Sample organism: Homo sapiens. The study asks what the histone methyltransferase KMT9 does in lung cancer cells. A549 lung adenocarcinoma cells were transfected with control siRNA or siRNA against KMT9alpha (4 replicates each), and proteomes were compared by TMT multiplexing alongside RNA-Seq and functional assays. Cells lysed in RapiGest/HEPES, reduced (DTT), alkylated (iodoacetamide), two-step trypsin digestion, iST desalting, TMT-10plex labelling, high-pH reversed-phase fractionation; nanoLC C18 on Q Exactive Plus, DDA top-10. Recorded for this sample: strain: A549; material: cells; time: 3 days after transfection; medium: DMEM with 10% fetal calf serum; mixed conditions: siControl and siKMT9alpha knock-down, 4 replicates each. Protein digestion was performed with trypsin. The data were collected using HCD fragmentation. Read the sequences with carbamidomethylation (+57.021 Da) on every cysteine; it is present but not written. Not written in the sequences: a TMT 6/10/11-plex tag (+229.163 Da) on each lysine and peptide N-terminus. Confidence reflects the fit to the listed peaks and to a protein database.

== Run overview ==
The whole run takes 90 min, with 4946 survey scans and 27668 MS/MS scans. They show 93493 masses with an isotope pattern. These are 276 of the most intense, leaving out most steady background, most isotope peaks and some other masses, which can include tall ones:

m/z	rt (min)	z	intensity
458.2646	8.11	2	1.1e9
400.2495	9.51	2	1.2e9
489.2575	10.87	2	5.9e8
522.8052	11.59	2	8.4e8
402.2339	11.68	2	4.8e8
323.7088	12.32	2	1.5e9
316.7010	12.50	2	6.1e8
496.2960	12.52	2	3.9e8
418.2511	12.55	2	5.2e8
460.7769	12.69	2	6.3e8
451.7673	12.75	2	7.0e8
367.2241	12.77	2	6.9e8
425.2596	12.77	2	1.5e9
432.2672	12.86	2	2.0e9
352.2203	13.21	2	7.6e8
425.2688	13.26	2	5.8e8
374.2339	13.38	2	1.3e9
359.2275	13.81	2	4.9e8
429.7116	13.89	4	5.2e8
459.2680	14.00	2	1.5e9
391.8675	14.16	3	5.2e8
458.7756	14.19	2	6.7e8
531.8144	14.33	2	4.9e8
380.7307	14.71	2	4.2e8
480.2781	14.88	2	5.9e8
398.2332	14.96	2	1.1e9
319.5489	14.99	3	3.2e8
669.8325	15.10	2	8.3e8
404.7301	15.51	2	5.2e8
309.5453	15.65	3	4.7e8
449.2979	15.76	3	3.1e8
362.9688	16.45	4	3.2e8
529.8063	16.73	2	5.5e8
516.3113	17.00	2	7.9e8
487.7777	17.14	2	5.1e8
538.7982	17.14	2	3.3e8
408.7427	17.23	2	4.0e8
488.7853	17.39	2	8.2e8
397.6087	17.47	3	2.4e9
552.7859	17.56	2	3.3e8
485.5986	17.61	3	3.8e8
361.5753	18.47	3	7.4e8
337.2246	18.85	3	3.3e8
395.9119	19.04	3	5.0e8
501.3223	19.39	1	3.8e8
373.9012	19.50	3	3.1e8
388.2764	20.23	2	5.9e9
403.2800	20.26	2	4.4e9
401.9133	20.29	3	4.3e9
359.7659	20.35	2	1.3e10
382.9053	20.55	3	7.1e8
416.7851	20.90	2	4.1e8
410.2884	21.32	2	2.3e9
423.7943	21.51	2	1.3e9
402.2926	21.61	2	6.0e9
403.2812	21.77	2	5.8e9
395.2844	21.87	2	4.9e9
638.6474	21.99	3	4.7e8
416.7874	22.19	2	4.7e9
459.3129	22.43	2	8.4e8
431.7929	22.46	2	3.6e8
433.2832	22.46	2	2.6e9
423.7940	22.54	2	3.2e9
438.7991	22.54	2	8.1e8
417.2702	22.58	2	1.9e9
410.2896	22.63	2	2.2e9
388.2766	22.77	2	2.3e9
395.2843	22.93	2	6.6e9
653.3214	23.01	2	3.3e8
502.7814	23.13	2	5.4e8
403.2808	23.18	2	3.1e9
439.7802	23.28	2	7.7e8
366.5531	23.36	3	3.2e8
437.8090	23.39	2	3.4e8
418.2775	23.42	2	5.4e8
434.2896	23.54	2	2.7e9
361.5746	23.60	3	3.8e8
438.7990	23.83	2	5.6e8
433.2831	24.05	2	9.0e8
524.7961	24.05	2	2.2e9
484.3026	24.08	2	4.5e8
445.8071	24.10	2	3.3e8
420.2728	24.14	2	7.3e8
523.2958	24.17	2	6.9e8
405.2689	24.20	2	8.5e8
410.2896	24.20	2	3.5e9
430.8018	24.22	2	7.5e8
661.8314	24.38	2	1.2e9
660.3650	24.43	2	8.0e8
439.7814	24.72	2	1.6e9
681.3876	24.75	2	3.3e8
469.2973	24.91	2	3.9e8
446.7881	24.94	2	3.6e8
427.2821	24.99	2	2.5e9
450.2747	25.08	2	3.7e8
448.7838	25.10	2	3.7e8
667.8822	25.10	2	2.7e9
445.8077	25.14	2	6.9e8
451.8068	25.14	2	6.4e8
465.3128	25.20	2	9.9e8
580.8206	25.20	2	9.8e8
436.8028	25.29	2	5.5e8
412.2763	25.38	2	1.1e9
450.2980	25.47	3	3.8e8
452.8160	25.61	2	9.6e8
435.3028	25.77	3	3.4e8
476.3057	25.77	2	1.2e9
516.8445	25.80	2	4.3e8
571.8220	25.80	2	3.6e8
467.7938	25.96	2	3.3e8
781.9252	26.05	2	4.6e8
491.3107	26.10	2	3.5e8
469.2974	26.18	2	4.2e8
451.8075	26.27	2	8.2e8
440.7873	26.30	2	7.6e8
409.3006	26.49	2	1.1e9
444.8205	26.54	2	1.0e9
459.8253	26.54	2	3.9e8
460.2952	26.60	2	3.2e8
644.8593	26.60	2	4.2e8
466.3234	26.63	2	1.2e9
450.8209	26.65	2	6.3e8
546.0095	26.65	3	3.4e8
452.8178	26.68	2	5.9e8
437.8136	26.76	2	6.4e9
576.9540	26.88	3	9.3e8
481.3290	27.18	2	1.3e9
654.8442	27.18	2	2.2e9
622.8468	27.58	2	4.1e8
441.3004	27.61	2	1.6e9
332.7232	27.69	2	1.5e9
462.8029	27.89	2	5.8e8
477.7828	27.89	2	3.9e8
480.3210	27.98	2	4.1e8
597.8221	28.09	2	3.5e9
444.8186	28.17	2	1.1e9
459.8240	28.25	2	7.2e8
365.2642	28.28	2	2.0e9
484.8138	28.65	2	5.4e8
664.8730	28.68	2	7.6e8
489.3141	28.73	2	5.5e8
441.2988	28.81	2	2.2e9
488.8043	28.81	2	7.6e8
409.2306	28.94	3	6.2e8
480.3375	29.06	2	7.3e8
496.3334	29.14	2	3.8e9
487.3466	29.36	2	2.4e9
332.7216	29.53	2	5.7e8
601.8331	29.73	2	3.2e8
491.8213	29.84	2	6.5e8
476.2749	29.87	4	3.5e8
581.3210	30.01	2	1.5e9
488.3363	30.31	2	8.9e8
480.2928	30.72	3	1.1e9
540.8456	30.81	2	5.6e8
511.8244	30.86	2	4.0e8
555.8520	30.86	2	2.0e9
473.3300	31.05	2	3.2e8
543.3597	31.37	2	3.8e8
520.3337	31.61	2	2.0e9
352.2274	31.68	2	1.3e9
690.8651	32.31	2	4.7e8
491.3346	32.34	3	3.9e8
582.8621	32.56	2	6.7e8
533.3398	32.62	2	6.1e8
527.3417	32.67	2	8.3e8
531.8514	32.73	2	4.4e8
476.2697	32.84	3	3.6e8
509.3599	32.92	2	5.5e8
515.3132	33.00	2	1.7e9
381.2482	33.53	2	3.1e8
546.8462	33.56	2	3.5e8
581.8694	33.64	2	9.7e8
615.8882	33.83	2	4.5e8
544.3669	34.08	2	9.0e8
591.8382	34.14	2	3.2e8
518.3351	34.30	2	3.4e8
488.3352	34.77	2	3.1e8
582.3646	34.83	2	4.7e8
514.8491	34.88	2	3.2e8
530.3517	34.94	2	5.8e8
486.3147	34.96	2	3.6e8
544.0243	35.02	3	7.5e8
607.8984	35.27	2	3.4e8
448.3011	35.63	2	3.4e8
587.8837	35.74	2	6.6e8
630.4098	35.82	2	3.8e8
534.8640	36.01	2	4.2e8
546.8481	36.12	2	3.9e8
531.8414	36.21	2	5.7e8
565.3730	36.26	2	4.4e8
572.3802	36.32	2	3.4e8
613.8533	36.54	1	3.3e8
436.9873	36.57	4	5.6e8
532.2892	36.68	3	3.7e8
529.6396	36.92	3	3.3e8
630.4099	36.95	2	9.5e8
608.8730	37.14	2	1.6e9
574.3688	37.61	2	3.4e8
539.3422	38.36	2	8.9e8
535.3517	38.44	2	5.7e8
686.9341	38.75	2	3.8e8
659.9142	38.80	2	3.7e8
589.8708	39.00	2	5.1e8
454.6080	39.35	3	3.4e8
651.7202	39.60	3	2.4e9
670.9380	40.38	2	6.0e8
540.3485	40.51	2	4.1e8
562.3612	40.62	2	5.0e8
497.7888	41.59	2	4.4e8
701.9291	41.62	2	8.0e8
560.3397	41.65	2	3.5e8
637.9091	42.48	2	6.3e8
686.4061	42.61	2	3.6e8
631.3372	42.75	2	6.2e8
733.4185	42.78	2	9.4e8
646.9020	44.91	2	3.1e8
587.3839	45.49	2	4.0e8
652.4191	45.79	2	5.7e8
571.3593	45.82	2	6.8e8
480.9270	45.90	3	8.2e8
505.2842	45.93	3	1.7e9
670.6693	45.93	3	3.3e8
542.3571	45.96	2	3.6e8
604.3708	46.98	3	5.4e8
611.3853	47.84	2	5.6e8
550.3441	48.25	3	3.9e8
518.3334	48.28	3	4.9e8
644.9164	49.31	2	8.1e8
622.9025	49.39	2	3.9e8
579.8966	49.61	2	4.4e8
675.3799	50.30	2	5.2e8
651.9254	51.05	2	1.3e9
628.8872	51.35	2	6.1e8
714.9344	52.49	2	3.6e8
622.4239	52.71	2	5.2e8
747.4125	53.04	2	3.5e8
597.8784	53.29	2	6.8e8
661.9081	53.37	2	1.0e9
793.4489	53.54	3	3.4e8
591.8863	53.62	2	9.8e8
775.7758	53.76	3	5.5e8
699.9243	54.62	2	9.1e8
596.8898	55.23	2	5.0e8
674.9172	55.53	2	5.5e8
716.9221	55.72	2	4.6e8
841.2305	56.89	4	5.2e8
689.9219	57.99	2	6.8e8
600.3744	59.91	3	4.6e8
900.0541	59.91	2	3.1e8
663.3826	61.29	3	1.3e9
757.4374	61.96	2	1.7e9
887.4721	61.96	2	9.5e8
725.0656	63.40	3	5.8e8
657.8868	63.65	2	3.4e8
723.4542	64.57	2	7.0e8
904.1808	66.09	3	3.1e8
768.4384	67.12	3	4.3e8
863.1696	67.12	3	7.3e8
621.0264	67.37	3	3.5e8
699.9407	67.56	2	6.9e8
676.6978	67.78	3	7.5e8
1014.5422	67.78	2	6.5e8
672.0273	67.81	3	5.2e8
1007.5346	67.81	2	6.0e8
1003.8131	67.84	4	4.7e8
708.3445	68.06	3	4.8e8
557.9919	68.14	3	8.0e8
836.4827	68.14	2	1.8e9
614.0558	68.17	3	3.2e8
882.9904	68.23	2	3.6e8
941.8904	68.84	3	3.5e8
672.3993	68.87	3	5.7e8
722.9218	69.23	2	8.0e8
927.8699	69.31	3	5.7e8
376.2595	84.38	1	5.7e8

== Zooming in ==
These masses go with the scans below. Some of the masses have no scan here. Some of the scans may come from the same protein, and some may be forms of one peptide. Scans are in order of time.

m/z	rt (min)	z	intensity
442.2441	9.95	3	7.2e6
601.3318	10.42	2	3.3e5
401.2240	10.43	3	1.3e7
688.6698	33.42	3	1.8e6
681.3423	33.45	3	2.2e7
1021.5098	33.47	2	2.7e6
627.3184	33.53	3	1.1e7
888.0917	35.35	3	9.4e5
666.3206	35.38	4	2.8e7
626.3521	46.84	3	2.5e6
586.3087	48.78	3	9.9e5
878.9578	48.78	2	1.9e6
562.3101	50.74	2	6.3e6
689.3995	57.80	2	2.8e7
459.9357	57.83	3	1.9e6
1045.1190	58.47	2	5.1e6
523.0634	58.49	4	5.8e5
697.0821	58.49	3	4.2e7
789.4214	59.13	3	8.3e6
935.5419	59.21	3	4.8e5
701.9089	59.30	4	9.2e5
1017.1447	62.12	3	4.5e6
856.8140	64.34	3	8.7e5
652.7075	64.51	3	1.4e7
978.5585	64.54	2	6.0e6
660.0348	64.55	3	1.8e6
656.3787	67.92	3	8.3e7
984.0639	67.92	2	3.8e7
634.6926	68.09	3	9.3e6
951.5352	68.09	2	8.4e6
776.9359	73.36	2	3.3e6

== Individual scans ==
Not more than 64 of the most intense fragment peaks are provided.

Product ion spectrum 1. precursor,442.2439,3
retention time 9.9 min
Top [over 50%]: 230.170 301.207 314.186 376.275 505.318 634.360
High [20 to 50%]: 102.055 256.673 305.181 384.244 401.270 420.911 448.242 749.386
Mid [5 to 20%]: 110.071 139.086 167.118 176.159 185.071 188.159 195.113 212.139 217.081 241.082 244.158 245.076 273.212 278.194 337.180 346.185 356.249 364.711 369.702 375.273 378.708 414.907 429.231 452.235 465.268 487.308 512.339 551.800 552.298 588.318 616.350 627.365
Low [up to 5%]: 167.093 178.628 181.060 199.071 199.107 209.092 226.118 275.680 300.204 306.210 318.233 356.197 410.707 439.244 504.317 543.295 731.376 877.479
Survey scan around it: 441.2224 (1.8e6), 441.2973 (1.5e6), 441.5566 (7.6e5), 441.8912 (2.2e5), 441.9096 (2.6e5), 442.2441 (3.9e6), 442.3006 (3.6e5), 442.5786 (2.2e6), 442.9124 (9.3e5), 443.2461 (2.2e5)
Best match: none found

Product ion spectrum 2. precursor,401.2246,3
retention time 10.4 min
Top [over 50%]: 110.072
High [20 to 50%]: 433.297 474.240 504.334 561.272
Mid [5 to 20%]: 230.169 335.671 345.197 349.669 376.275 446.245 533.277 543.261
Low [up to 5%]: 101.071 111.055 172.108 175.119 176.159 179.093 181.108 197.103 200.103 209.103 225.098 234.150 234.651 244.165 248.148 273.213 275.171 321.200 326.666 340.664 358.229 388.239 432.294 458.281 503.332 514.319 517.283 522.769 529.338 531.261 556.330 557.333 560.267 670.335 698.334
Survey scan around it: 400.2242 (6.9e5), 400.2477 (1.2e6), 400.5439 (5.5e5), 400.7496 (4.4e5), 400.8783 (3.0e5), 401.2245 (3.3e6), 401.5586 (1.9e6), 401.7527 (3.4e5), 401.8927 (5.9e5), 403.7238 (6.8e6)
Best match: DESHAGK
Match confidence: 0.99
Ion assignments:
376.275 y1
433.297 y2
504.334 y3
321.200 y4++
345.197 b1
474.240 b2
561.272 b3
698.334 b4
349.669 b4++
543.261 b3-H2O
340.664 b4-H2O++
446.245 a2
533.277 a3
670.335 a4
181.108 internal HA-CO
197.103 internal SH-CO
209.103 internal HA
225.098 internal SH
110.072 H immonium
230.169 cleaved tag

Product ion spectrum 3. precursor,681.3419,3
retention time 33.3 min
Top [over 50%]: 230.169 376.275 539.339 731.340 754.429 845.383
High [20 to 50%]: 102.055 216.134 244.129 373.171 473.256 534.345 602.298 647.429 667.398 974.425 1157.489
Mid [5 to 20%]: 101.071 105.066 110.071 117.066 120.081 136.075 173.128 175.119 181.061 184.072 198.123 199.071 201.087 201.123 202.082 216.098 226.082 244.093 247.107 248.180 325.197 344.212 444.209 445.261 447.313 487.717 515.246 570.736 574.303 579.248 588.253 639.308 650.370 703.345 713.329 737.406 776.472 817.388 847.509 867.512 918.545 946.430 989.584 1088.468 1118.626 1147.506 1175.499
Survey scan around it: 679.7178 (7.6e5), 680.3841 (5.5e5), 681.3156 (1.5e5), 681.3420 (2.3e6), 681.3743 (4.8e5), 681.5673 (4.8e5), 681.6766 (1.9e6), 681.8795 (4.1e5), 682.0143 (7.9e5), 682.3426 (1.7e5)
Best match: NEEENENSISQYK
Match confidence: 0.99
Ion assignments:
376.275 y1
539.339 y2
667.398 y3
754.429 y4
867.512 y5
344.212 b1
473.256 b2
602.298 b3
731.340 b4
845.383 b5
974.425 b6
1088.468 b7
1175.499 b8
650.370 y3-NH3
737.406 y4-NH3
713.329 b4-H2O
1157.489 b8-H2O
445.261 a2
574.303 a3
703.345 a4
817.388 a5
946.430 a6
1147.506 a8
173.128 internal SI-CO
184.072 internal NS-H2O
201.123 internal SI
202.082 internal NS
216.098 internal SQ
226.082 internal EN-H2O
244.093 internal EN
444.209 internal ENSI
101.071 Q immonium
102.055 E immonium
136.075 Y immonium
230.169 cleaved tag

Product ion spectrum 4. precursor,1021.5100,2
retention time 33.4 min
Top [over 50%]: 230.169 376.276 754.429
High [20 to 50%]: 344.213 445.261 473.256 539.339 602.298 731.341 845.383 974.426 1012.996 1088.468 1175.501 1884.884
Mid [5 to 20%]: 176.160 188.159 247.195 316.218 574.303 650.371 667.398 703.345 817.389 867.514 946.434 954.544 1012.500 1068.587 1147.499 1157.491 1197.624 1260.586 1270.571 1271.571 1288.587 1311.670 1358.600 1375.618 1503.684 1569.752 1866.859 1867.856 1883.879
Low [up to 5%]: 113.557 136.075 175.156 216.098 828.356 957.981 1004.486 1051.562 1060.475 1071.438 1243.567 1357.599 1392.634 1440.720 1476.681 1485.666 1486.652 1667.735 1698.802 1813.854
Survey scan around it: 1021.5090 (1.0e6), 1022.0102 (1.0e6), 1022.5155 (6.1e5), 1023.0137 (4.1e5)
Same neutral mass as scan 3, in a different charge state and at about the same time. The peaks in common include that scan's b6, b7, b8, y1, y2, y3, y4 and y5.
Best match: NEEENENSISQYK
Match confidence: 0.99
Ion assignments:
376.276 y1
539.339 y2
667.398 y3
754.429 y4
867.514 y5
954.544 y6
1068.587 y7
1197.624 y8
1311.670 y9
1440.720 y10
1569.752 y11
1698.802 y12
344.213 b1
473.256 b2
602.298 b3
731.341 b4
845.383 b5
974.426 b6
1088.468 b7
1175.501 b8
1288.587 b9
1375.618 b10
1503.684 b11
650.371 y3-NH3
1051.562 y7-NH3
828.356 b5-NH3
1071.438 b7-NH3
1157.491 b8-H2O
1270.571 b9-H2O
1357.599 b10-H2O
1358.600 b10-NH3
1485.666 b11-H2O
1486.652 b11-NH3
316.218 a1
445.261 a2
574.303 a3
703.345 a4
817.389 a5
946.434 a6
1060.475 a7
1147.499 a8
1260.586 a9
1012.500 precursor-H2O++
1012.996 precursor-NH3++
216.098 internal SQ
136.075 Y immonium
230.169 cleaved tag
1271.571 b9-H2O 13C

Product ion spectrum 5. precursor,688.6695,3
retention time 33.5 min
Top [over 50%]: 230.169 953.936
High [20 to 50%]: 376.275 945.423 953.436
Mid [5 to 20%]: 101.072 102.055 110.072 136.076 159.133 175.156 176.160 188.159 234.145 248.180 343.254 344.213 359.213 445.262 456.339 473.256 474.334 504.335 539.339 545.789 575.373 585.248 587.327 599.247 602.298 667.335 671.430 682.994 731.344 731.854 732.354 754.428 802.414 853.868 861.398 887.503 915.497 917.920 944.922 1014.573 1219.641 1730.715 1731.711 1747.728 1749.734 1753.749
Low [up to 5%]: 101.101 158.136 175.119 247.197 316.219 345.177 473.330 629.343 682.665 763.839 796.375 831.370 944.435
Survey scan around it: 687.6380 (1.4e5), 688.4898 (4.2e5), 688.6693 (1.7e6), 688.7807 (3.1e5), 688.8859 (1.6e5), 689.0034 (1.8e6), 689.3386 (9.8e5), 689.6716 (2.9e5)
Relative to scan 4, the neutral mass is about 21.98 Da heavier. Recurring here: that scan's b1, b2, b3, b4, y1, y2 and y4.
Best match: NEEENENSISQYK + a sodium ion in place of a proton (+21.982 Da) (site open)
Match confidence: 0.90
Ion assignments:
376.275 y1
539.339 y2
754.428 y4
667.335 y9++
731.854 y10++
796.375 y11++
344.213 b1
473.256 b2
602.298 b3
731.344 b4
316.219 a1
445.262 a2
682.665 precursor-H2O+++
682.994 precursor-NH3+++
101.072 Q immonium
102.055 E immonium
136.076 Y immonium
230.169 cleaved tag
732.354 y10++ 13C

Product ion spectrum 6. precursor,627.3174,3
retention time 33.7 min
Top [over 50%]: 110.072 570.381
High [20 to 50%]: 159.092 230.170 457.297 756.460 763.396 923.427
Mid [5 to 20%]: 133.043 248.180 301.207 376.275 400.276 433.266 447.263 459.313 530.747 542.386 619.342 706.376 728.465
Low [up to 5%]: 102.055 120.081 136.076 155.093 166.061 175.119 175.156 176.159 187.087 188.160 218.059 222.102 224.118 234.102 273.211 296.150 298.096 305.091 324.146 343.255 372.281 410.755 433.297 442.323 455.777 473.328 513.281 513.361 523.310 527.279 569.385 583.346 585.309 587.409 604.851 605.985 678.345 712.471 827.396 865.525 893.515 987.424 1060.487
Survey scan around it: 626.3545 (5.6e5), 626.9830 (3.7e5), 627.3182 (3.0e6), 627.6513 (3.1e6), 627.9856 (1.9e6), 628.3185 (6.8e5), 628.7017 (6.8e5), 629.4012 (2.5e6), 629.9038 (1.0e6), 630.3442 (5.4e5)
Best match: AVGIWHCGSCM[+15.9949]K
Match confidence: 0.99
Ion assignments:
376.275 y1
523.310 y2
827.396 y5
987.424 y6
301.207 b1
400.276 b2
457.297 b3
570.381 b4
756.460 b5
893.515 b6
447.263 b6++
527.279 b7++
459.313 y2-CH4SO
619.342 y3-CH4SO
706.376 y4-CH4SO
763.396 y5-CH4SO
923.427 y6-CH4SO
1060.487 y7-CH4SO
273.211 a1
372.281 a2
542.386 a4
728.465 a5
865.525 a6
605.985 precursor-CH4SO+++
218.059 internal CG
296.150 internal WH-CO
298.096 internal HC
305.091 internal CGS
324.146 internal WH
110.072 H immonium
133.043 C(cam) immonium
159.092 W immonium
230.170 cleaved tag

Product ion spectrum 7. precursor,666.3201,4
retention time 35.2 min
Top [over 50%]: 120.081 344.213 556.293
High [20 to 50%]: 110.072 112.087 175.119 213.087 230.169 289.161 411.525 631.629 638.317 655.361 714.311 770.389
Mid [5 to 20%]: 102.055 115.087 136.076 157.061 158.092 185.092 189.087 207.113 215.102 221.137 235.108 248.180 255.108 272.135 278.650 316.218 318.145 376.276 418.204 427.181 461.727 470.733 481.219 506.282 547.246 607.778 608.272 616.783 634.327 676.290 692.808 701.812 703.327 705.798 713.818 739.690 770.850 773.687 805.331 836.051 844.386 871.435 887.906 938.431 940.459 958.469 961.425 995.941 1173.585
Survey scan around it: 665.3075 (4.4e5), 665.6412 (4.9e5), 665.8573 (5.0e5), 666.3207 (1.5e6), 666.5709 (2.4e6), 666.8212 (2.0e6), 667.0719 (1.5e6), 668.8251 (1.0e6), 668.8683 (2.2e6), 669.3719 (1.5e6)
Best match: NPDVDTSFLPDRDREEEENR
Match confidence: 0.99
Ion assignments:
175.119 y1
289.161 y2
418.204 y3
547.246 y4
676.290 y5
805.331 y6
961.425 y7
481.219 y7++
616.783 y9++
411.525 y9+++
631.629 y15+++
773.687 y19+++
344.213 b1
556.293 b3
655.361 b4
770.389 b5
871.435 b6
958.469 b7
158.092 y1-NH3
272.135 y2-NH3
607.778 y9-H2O++
608.272 y9-NH3++
713.818 y11-H2O++
714.311 y11-NH3++
770.850 y12-NH3++
844.386 y13-NH3++
887.906 y14-NH3++
938.431 y15-NH3++
995.941 y16-NH3++
940.459 b7-H2O
316.218 a1
185.092 internal PD-CO
189.087 internal TS
207.113 internal SF-CO
213.087 internal PD
215.102 internal DV
235.108 internal SF
427.181 internal PDVD
102.055 E immonium
112.087 R-NH3 immonium
120.081 F immonium
230.169 cleaved tag

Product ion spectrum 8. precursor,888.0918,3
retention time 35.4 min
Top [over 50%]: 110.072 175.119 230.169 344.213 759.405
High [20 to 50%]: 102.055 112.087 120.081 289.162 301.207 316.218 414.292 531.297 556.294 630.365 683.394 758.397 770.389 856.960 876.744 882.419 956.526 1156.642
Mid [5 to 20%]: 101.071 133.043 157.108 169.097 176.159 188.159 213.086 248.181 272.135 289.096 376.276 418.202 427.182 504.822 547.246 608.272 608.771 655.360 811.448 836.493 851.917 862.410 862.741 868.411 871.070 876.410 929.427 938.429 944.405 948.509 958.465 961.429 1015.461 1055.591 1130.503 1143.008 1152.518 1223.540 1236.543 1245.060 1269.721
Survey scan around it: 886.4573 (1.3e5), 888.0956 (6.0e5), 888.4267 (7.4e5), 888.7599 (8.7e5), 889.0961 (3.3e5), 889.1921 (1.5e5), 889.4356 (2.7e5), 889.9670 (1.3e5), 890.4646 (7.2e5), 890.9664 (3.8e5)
Same neutral mass as scan 7, in a different charge state and at about the same time. Recurring here: that scan's b4, b5, b7, y1, y2, y3, y4 and y7.
Best match: NPDVDTSFLPDRDREEEENR
Match confidence: 0.99
Ion assignments:
175.119 y1
289.162 y2
418.202 y3
547.246 y4
961.429 y7
344.213 b1
556.294 b3
655.360 b4
770.389 b5
958.465 b7
157.108 y1-H2O
272.135 y2-NH3
944.405 y7-NH3
608.272 y9-NH3++
938.429 y15-NH3++
316.218 a1
882.419 precursor-NH3+++
427.182 internal PDVD
102.055 E immonium
112.087 R-NH3 immonium
120.081 F immonium
230.169 cleaved tag
608.771 y9-NH3++ 13C

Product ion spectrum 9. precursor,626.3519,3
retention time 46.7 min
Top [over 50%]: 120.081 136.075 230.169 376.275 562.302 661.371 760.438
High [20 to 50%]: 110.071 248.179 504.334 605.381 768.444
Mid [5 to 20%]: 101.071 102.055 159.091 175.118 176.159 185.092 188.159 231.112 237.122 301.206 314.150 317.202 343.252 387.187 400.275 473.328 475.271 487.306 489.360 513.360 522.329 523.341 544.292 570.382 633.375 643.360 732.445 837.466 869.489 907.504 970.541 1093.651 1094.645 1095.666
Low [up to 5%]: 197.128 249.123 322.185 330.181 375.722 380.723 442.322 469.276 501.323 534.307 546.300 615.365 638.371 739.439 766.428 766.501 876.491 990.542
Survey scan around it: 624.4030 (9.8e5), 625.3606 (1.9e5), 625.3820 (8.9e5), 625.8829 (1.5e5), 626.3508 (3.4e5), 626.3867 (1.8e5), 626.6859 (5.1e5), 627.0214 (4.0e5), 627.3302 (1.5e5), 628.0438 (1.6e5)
Best match: SSASVVFTTYTQK
Match confidence: 0.99
Ion assignments:
376.275 y1
504.334 y2
605.381 y3
768.444 y4
869.489 y5
970.541 y6
317.202 b1
475.271 b3
562.302 b4
661.371 b5
760.438 b6
907.504 b7
487.306 y2-NH3
375.722 y4-H2O++
544.292 b4-H2O
643.360 b5-H2O
990.542 b8-H2O
534.307 a4
633.375 a5
732.445 a6
231.112 internal FT-H2O
249.123 internal FT
101.071 Q immonium
120.081 F immonium
136.075 Y immonium
230.169 cleaved tag

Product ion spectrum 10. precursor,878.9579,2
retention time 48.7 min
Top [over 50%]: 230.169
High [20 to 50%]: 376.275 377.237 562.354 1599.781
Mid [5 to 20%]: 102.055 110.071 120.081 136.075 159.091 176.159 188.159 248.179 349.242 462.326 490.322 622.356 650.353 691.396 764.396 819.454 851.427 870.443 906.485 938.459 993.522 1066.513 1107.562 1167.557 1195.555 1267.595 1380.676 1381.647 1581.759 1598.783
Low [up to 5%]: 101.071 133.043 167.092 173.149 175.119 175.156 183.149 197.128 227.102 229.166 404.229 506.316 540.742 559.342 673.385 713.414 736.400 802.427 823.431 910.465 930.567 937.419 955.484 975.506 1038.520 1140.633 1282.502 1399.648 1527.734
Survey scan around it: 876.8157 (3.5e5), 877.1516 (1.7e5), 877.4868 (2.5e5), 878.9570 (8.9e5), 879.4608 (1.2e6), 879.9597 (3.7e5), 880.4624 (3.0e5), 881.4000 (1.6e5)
Best match: FLCNSSQEWK
Match confidence: 0.99
Ion assignments:
376.275 y1
562.354 y2
691.396 y3
819.454 y4
906.485 y5
993.522 y6
1107.562 y7
1267.595 y8
1380.676 y9
377.237 b1
490.322 b2
650.353 b3
764.396 b4
851.427 b5
938.459 b6
1066.513 b7
1195.555 b8
1381.647 b9
673.385 y3-H2O
802.427 y4-NH3
975.506 y6-H2O
349.242 a1
462.326 a2
622.356 a3
736.400 a4
823.431 a5
910.465 a6
1038.520 a7
1167.557 a8
870.443 precursor-NH3++
101.071 Q immonium
102.055 E immonium
120.081 F immonium
133.043 C(cam) immonium
159.091 W immonium
230.169 cleaved tag

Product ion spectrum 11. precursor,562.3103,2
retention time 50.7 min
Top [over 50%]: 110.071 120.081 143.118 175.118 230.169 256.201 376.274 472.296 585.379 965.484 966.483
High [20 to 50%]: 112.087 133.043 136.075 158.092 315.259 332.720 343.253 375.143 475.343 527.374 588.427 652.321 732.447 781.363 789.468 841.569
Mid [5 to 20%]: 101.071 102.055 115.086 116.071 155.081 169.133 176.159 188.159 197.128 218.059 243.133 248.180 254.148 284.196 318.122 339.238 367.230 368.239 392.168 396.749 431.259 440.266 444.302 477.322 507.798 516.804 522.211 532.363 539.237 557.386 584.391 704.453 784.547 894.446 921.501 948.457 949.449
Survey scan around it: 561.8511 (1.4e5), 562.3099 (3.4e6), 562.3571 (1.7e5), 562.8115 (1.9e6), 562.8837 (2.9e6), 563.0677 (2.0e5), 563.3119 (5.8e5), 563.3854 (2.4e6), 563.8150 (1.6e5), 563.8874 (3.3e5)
Best match: LELFGCR
Match confidence: 0.99
Ion assignments:
175.118 y1
392.168 y3
539.237 y4
652.321 y5
781.363 y6
343.253 b1
472.296 b2
585.379 b3
732.447 b4
789.468 b5
158.092 y1-NH3
318.122 y2-NH3
375.143 y3-NH3
522.211 y4-NH3
315.259 a1
444.302 a2
557.386 a3
704.453 a4
102.055 E immonium
112.087 R-NH3 immonium
120.081 F immonium
133.043 C(cam) immonium
230.169 cleaved tag

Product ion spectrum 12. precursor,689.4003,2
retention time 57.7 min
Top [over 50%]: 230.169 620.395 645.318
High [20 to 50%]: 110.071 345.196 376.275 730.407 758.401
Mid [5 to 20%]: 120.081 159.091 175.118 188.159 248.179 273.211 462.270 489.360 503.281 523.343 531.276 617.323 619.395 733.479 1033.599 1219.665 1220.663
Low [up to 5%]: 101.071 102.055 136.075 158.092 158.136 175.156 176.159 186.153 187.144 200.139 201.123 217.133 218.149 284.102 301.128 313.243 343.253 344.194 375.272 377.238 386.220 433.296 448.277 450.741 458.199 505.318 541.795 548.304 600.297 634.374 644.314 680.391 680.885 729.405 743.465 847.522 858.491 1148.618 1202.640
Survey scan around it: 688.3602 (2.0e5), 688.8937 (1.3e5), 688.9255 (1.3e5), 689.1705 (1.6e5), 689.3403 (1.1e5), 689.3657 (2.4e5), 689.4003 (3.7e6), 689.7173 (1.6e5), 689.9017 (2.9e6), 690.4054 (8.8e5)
Best match: DWNIPFK
Match confidence: 0.99
Ion assignments:
376.275 y1
523.343 y2
620.395 y3
733.479 y4
847.522 y5
1033.599 y6
345.196 b1
531.276 b2
645.318 b3
758.401 b4
503.281 a2
617.323 a3
730.407 a4
680.391 precursor-H2O++
680.885 precursor-NH3++
301.128 internal WN
120.081 F immonium
159.091 W immonium
230.169 cleaved tag

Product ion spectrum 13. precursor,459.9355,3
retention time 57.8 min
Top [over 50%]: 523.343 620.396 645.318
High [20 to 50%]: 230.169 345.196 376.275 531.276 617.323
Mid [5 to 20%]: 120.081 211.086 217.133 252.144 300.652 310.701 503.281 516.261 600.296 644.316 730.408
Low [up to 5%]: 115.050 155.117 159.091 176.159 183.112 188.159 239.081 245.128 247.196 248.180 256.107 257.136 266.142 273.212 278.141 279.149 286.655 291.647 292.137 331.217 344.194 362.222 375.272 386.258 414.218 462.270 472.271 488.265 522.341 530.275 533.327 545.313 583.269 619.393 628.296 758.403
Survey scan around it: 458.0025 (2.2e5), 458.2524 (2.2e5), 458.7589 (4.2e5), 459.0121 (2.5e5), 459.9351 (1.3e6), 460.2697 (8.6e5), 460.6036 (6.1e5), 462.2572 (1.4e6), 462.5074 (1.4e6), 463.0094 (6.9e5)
The same neutral mass as scan 12, at another charge and at about the same time. Recurring here: that scan's b1, b2, b3, b4, y1, y2 and y3.
Best match: DWNIPFK
Match confidence: 0.99
Ion assignments:
376.275 y1
523.343 y2
620.396 y3
310.701 y3++
345.196 b1
531.276 b2
645.318 b3
758.403 b4
628.296 b3-NH3
503.281 a2
617.323 a3
730.408 a4
217.133 internal PF-CO
245.128 internal PF
120.081 F immonium
159.091 W immonium
230.169 cleaved tag

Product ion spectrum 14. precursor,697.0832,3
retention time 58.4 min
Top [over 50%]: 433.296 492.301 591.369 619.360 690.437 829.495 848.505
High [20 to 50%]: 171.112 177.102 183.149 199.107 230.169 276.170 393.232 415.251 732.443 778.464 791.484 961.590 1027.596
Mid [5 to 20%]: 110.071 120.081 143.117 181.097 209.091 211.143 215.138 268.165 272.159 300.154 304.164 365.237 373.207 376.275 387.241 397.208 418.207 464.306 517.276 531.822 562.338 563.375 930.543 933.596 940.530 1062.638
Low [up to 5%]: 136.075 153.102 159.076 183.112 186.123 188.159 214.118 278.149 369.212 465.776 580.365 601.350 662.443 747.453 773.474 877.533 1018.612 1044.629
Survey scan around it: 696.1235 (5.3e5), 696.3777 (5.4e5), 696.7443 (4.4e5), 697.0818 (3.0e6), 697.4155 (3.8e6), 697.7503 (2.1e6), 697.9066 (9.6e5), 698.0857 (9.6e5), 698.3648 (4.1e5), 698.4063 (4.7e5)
Best match: YVVVTGITPTPLGEGK
Match confidence: 0.99
Ion assignments:
376.275 y1
433.296 y2
562.338 y3
619.360 y4
732.443 y5
829.495 y6
415.251 y6++
930.543 y7
465.776 y7++
1027.596 y8
393.232 b1
492.301 b2
591.369 b3
690.437 b4
791.484 b5
848.505 b6
961.590 b7
1062.638 b8
601.350 y4-H2O
773.474 b5-H2O
1044.629 b8-H2O
365.237 a1
464.306 a2
563.375 a3
662.443 a4
933.596 a7
143.117 internal GI-CO
159.076 internal TG
171.112 internal GI
181.097 internal TP-H2O
183.149 internal PL-CO
199.107 internal TP
211.143 internal PL
215.138 internal IT
268.165 internal PLG
272.159 internal TGI
300.154 internal TPT
369.212 internal GITP
373.207 internal TGIT
397.208 internal TPTP
136.075 Y immonium
230.169 cleaved tag

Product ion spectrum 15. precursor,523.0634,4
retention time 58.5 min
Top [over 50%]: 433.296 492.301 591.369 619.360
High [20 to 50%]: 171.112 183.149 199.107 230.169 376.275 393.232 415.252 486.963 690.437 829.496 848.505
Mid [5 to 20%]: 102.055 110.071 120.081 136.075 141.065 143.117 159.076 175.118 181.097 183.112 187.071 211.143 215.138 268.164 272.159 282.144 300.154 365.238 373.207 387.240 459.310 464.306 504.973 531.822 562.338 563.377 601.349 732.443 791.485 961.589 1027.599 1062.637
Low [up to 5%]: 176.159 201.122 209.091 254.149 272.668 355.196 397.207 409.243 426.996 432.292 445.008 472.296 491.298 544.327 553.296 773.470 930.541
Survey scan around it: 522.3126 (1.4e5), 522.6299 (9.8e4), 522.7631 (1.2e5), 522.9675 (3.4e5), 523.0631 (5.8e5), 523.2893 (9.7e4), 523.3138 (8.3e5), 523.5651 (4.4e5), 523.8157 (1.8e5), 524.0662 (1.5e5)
The same neutral mass as scan 14, at another charge and at about the same time. The peaks in common include scan 14's y2, y3, y4, y5, y6, y6++, y7 and y8.
Best match: YVVVTGITPTPLGEGK
Match confidence: 0.99
Ion assignments:
376.275 y1
433.296 y2
562.338 y3
619.360 y4
732.443 y5
829.496 y6
415.252 y6++
930.541 y7
1027.599 y8
393.232 b1
492.301 b2
591.369 b3
690.437 b4
791.485 b5
848.505 b6
961.589 b7
1062.637 b8
544.327 y3-H2O
272.668 y3-H2O++
601.349 y4-H2O
773.470 b5-H2O
365.238 a1
464.306 a2
563.377 a3
141.065 internal TG-H2O
143.117 internal GI-CO
159.076 internal TG
171.112 internal GI
181.097 internal TP-H2O
183.112 internal VT-H2O
183.149 internal PL-CO
187.071 internal GE
199.107 internal TP
201.122 internal VT
211.143 internal PL
215.138 internal IT
254.149 internal TGI-H2O
268.164 internal PLG
272.159 internal TGI
282.144 internal TPT-H2O
300.154 internal TPT
373.207 internal TGIT
397.207 internal TPTP
409.243 internal PTPL
102.055 E immonium
136.075 Y immonium
230.169 cleaved tag

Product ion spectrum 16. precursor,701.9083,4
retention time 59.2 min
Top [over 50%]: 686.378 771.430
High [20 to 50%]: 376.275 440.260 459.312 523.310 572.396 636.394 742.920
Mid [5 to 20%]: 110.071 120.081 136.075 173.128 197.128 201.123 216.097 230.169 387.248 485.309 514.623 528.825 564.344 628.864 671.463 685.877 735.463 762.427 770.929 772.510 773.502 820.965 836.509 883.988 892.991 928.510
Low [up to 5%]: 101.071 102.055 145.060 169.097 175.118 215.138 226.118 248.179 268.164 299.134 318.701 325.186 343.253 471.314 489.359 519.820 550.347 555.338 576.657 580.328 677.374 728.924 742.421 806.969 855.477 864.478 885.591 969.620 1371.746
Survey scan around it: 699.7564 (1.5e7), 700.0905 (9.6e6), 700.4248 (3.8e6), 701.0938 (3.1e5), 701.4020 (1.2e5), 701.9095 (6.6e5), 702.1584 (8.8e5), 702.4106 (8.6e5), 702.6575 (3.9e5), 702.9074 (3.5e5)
Best match: KGEPVSAEDLGVSGALTVLM[+15.9949]K
Match confidence: 0.99
Ion assignments:
376.275 y1
523.310 y2
636.394 y3
318.701 y3++
735.463 y4
836.509 y5
387.248 b3++
485.309 b5++
528.825 b6++
564.344 b7++
628.864 b8++
1371.746 b9
686.378 b9++
742.920 b10++
771.430 b11++
820.965 b12++
864.478 b13++
892.991 b14++
928.510 b15++
459.312 y2-CH4SO
572.396 y3-CH4SO
671.463 y4-CH4SO
772.510 y5-CH4SO
885.591 y6-CH4SO
519.820 b6-H2O++
555.338 b7-H2O++
677.374 b9-H2O++
762.427 b11-H2O++
855.477 b13-H2O++
883.988 b14-H2O++
145.060 internal SG
173.128 internal TV-CO
197.128 internal PV
201.123 internal TV
215.138 internal LT
216.097 internal SGA
102.055 E immonium
230.169 cleaved tag

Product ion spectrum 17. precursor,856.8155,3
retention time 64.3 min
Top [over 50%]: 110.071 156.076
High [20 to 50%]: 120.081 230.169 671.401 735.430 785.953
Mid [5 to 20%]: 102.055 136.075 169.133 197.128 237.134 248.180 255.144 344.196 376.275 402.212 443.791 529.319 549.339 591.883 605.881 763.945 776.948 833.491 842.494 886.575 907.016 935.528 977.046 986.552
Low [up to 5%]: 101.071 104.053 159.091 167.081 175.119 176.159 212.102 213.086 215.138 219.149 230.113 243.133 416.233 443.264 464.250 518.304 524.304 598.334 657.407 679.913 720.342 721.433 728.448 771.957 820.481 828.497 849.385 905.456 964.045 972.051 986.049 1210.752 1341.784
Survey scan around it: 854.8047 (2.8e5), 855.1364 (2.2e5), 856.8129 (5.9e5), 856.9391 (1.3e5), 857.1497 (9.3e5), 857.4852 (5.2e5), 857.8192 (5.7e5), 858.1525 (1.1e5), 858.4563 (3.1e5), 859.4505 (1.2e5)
Best match: DAIKPNLMQTLEGTPVFVH
Match confidence: 0.99
Ion assignments:
156.076 y1
255.144 y2
402.212 y3
598.334 y5
416.233 b2
529.319 b3
886.575 b4
443.791 b4++
549.339 b6++
1210.752 b7
605.881 b7++
1341.784 b8
671.401 b8++
735.430 b9++
785.953 b10++
842.494 b11++
907.016 b12++
935.528 b13++
986.049 b14++
237.134 y2-H2O
776.948 b10-H2O++
833.491 b11-H2O++
977.046 b14-H2O++
169.133 internal PV-CO
197.128 internal PV
212.102 internal PN
215.138 internal TL
230.113 internal QT
243.133 internal LE
344.196 internal PVF
443.264 internal PVFV
101.071 Q immonium
102.055 E immonium
104.053 M immonium
110.071 H immonium
120.081 F immonium
230.169 cleaved tag
986.552 b14++ 13C

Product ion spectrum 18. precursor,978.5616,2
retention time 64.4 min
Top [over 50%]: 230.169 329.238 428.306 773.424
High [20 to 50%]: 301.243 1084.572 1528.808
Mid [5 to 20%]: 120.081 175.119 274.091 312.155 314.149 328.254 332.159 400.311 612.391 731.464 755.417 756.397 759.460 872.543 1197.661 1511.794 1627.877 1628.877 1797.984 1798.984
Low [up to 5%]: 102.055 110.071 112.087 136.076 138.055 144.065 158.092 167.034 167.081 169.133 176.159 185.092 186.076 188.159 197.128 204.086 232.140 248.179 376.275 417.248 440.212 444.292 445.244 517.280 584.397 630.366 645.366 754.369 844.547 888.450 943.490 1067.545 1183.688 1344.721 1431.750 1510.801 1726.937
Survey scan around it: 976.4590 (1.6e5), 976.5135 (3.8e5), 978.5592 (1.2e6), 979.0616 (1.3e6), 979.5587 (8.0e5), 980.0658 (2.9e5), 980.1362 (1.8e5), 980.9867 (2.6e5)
Best match: VVPSFLPVDQGGSLVGR
Match confidence: 0.99
Ion assignments:
175.119 y1
232.140 y2
444.292 y4
645.366 y7
773.424 y8
888.450 y9
1084.572 y11
1197.661 y12
1344.721 y13
1431.750 y14
1528.808 y15
1627.877 y16
329.238 b1
428.306 b2
612.391 b4
759.460 b5
872.543 b6
1183.688 b9
158.092 y1-NH3
755.417 y8-H2O
756.397 y8-NH3
1067.545 y11-NH3
1510.801 y15-H2O
1511.794 y15-NH3
301.243 a1
400.311 a2
584.397 a4
731.464 a5
844.547 a6
167.081 internal PS-H2O
169.133 internal VP-CO
185.092 internal PS
197.128 internal VP
312.155 internal PVD
314.149 internal PSF-H2O
332.159 internal PSF
440.212 internal PVDQ
445.244 internal PSFL
112.087 R-NH3 immonium
120.081 F immonium
230.169 cleaved tag
1628.877 y16 13C

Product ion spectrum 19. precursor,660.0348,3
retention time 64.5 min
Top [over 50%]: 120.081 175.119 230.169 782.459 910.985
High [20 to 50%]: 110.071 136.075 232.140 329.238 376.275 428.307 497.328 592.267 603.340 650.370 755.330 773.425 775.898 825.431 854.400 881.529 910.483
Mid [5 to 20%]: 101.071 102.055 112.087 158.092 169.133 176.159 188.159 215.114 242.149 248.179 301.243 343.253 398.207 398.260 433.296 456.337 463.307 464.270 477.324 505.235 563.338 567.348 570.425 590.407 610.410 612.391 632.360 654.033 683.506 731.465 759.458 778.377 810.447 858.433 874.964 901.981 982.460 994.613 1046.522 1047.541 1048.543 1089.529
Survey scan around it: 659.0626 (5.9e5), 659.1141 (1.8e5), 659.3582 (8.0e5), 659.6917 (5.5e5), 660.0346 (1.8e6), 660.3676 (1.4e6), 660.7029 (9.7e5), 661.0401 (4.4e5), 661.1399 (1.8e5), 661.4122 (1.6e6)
Best match: VVPSFLPVDQGGSLVGR plus a sodium ion in place of a proton (+21.982 Da), site not determined
Match confidence: 0.40
Other possibilities: something else, probability 0.60
Ion assignments:
175.119 y1
232.140 y2
773.425 y8
775.898 y15++
825.431 y16++
329.238 b1
428.307 b2
612.391 b4
759.458 b5
158.092 y1-NH3
215.114 y2-NH3
1089.529 y11-NH3
301.243 a1
731.465 a5
654.033 precursor-H2O+++
101.071 Q immonium
112.087 R-NH3 immonium
120.081 F immonium
230.169 cleaved tag

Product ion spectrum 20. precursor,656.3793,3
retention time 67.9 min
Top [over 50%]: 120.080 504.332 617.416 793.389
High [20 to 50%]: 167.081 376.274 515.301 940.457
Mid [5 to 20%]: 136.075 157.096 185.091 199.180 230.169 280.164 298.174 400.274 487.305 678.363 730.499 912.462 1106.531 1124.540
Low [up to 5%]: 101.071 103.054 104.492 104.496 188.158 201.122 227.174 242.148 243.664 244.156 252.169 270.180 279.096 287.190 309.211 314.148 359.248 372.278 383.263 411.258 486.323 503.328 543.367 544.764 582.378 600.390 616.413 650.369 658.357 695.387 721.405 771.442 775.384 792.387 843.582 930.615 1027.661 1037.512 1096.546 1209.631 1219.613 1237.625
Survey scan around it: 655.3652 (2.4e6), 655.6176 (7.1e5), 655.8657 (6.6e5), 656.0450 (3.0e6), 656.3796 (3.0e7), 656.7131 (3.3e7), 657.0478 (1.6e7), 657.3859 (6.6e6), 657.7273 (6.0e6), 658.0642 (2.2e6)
Best match: GIDYDFPSLILQK
Match confidence: 0.99
Ion assignments:
376.274 y1
504.332 y2
617.416 y3
309.211 y3++
730.499 y4
843.582 y5
930.615 y6
1027.661 y7
287.190 b1
400.274 b2
515.301 b3
678.363 b4
793.389 b5
940.457 b6
1037.512 b7
1124.540 b8
1237.625 b9
359.248 y1-NH3
486.323 y2-H2O
244.156 y2-NH3++
600.390 y3-NH3
775.384 b5-H2O
1106.531 b8-H2O
1219.613 b9-H2O
372.278 a2
487.305 a3
912.462 a6
1096.546 a8
1209.631 a9
650.369 precursor-H2O+++
157.096 internal PS-CO
167.081 internal PS-H2O
185.091 internal PS
199.180 internal LI-CO
201.122 internal SL
227.174 internal LI
242.148 internal LQ
279.096 internal DY
280.164 internal PSL-H2O
298.174 internal PSL
411.258 internal PSLI
101.071 Q immonium
120.080 F immonium
136.075 Y immonium
230.169 cleaved tag

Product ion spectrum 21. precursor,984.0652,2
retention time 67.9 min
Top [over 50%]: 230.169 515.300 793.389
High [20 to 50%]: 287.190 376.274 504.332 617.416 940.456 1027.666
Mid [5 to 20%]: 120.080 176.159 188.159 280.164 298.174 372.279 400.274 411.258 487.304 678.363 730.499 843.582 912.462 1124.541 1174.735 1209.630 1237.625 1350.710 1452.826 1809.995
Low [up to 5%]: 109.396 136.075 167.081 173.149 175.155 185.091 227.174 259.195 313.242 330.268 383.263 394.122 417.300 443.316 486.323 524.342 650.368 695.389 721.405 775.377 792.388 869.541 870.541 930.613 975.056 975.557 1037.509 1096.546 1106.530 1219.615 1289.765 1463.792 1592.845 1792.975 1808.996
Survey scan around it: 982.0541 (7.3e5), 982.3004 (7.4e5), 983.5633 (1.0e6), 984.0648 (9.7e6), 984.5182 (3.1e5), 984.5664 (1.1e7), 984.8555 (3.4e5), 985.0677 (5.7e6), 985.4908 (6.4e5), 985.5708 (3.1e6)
The same neutral mass as scan 20, at another charge and at about the same time. Recurring here: that scan's b9, y1, y2, y3, y4, y5, y6 and y7.
Best match: GIDYDFPSLILQK
Match confidence: 0.99
Ion assignments:
376.274 y1
504.332 y2
617.416 y3
730.499 y4
843.582 y5
930.613 y6
1027.666 y7
1174.735 y8
1289.765 y9
1452.826 y10
287.190 b1
400.274 b2
515.300 b3
678.363 b4
793.389 b5
940.456 b6
1037.509 b7
1124.541 b8
1237.625 b9
1350.710 b10
1463.792 b11
486.323 y2-H2O
775.377 b5-H2O
1106.530 b8-H2O
1219.615 b9-H2O
259.195 a1
372.279 a2
487.304 a3
650.368 a4
912.462 a6
1096.546 a8
1209.630 a9
975.056 precursor-H2O++
975.557 precursor-NH3++
167.081 internal PS-H2O
185.091 internal PS
227.174 internal LI
280.164 internal PSL-H2O
298.174 internal PSL
394.122 internal DYD
411.258 internal PSLI
524.342 internal PSLIL
120.080 F immonium
136.075 Y immonium
230.169 cleaved tag

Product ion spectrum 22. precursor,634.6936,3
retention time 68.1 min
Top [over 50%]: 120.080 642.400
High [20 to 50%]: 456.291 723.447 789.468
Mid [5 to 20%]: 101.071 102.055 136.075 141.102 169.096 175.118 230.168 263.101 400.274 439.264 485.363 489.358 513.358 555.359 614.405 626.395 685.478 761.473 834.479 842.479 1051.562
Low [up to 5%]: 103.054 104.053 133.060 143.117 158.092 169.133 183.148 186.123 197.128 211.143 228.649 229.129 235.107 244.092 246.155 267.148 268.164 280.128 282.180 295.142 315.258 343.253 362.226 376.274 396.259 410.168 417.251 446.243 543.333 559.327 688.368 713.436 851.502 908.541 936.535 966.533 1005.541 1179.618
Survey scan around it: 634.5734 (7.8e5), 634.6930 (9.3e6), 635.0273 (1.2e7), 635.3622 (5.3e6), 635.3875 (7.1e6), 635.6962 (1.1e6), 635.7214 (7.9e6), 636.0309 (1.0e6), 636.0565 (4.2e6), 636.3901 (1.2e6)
Best match: LGLEFFDQPAVPLAR
Match confidence: 0.99
Ion assignments:
175.118 y1
246.155 y2
456.291 y4
228.649 y4++
555.359 y5
626.395 y6
723.447 y7
362.226 y7++
851.502 y8
966.533 y9
343.253 b1
400.274 b2
513.358 b3
642.400 b4
789.468 b5
936.535 b6
1051.562 b7
1179.618 b8
158.092 y1-NH3
229.129 y2-NH3
439.264 y4-NH3
834.479 y8-NH3
315.258 a1
485.363 a3
614.405 a4
761.473 a5
908.541 a6
141.102 internal PA-CO
169.096 internal PA
169.133 internal VP-CO
183.148 internal PL-CO
197.128 internal VP
211.143 internal PL
235.107 internal FD-CO
244.092 internal DQ
263.101 internal FD
267.148 internal FF-CO
268.164 internal PAV
282.180 internal PLA
295.142 internal FF
410.168 internal FFD
101.071 Q immonium
102.055 E immonium
120.080 F immonium
230.168 cleaved tag
Probably co-isolated: ALEVAEYLTPVLK [z=3] - y1 376.274, y2 489.358, b3 543.333, y4 685.478, b5 713.436, b6 842.479, b7 1005.541

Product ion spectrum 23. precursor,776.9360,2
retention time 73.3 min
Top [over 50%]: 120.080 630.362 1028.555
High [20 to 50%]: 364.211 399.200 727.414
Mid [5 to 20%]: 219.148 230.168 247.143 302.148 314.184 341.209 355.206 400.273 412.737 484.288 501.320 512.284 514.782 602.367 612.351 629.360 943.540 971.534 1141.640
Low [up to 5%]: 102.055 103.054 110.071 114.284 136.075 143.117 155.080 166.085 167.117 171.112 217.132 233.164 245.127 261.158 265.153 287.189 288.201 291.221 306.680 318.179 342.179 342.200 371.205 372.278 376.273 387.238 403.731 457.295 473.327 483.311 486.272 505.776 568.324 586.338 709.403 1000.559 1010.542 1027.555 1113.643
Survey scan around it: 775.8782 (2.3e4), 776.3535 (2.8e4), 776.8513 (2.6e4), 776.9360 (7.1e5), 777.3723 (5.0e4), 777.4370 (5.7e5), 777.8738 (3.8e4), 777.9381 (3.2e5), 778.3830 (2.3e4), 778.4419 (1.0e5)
Best match: GITEPPFGIFVF
Match confidence: 0.99
Ion assignments:
166.085 y1
265.153 y2
287.189 b1
400.273 b2
501.320 b3
630.362 b4
727.414 b5
971.534 b7
1028.555 b8
1141.640 b9
247.143 y2-H2O
483.311 b3-H2O
612.351 b4-H2O
709.403 b5-H2O
1010.542 b8-H2O
372.278 a2
473.327 a3
602.367 a4
943.540 a7
1000.559 a8
1113.643 a9
143.117 internal GI-CO
171.112 internal GI
217.132 internal PF-CO
233.164 internal IF-CO
245.127 internal PF
261.158 internal IF
302.148 internal PFG
318.179 internal FGI
342.179 internal PPF
399.200 internal PPFG
512.284 internal PPFGI
102.055 E immonium
120.080 F immonium
230.168 cleaved tag

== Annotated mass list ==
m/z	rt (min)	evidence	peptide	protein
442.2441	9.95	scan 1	unassigned	-
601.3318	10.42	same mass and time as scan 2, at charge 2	DESHAGK	FAM50A (or a close relative)
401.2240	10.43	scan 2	DESHAGK	FAM50A (or a close relative)
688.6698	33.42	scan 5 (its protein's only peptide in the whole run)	NEEENENSISQYK with a sodium ion in place of a proton (+21.982 Da) (unlocalised)	MRPS35 (rests on one peptide)
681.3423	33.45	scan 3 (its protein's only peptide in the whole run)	NEEENENSISQYK	MRPS35 (rests on one peptide)
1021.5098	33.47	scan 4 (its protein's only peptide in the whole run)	NEEENENSISQYK	MRPS35 (rests on one peptide)
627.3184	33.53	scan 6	AVGIWHCGSCM[+15.9949]K	RPL37A
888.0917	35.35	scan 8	NPDVDTSFLPDRDREEEENR	FAM50A (or a close relative)
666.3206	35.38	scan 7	NPDVDTSFLPDRDREEEENR	FAM50A (or a close relative)
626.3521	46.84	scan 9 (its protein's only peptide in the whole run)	SSASVVFTTYTQK	GET4 (rests on one peptide)
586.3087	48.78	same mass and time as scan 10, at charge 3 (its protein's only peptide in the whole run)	FLCNSSQEWK	PTPMT1 (rests on one peptide)
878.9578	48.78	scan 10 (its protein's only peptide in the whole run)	FLCNSSQEWK	PTPMT1 (rests on one peptide)
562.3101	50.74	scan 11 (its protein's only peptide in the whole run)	LELFGCR	NRP2 (rests on one peptide)
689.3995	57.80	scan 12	DWNIPFK	NIFK
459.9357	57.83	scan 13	DWNIPFK	NIFK
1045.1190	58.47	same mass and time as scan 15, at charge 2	YVVVTGITPTPLGEGK	MTHFD1
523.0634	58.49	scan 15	YVVVTGITPTPLGEGK	MTHFD1
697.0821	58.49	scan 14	YVVVTGITPTPLGEGK	MTHFD1
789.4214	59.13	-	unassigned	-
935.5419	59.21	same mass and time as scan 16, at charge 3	KGEPVSAEDLGVSGALTVLM[+15.9949]K	MTHFD1
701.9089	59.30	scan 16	KGEPVSAEDLGVSGALTVLM[+15.9949]K	MTHFD1
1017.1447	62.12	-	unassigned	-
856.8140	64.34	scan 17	DAIKPNLMQTLEGTPVFVH	MTHFD1 (or a close relative)
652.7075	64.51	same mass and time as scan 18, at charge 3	VVPSFLPVDQGGSLVGR	DSG2
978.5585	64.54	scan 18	VVPSFLPVDQGGSLVGR	DSG2
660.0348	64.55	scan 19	VVPSFLPVDQGGSLVGR, carrying a sodium ion in place of a proton (+21.982 Da) at an undetermined site (only a guess)	DSG2, if the peptide is right
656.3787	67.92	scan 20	GIDYDFPSLILQK	NIFK
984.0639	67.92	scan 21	GIDYDFPSLILQK	NIFK
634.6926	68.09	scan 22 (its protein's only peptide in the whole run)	LGLEFFDQPAVPLAR	MPG (rests on one peptide)
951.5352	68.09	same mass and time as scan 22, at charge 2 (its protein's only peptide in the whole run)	LGLEFFDQPAVPLAR	MPG (rests on one peptide)
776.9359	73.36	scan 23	GITEPPFGIFVF	DSG2

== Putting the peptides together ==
- Scans 2, 7 and 8: 2 peptides of Protein FAM50A (FAM50A, Q14320). These scans cover residues 159-178 and 299-305 of its 339 residues. Each could also come from a close relative.
- Scans 12, 13, 20 and 21: 2 peptides of MKI67 FHA domain-interacting nucleolar phosphoprotein (NIFK, Q9BYG3). These scans cover residues 133-139 and 180-192 of its 293 residues.
- Scans 14, 15, 16 and 17: 3 peptides of C-1-tetrahydrofolate synthase, cytoplasmic (MTHFD1, P11586). These scans cover residues 371-386 and 596-635 of its 935 residues. 1 of the peptides could also come from a close relative.
- Scans 18 and 23: 2 peptides of Desmoglein-2 (DSG2, Q14126). These scans cover residues 93-104 and 668-684 of its 1118 residues. Scan 19 may belong here too.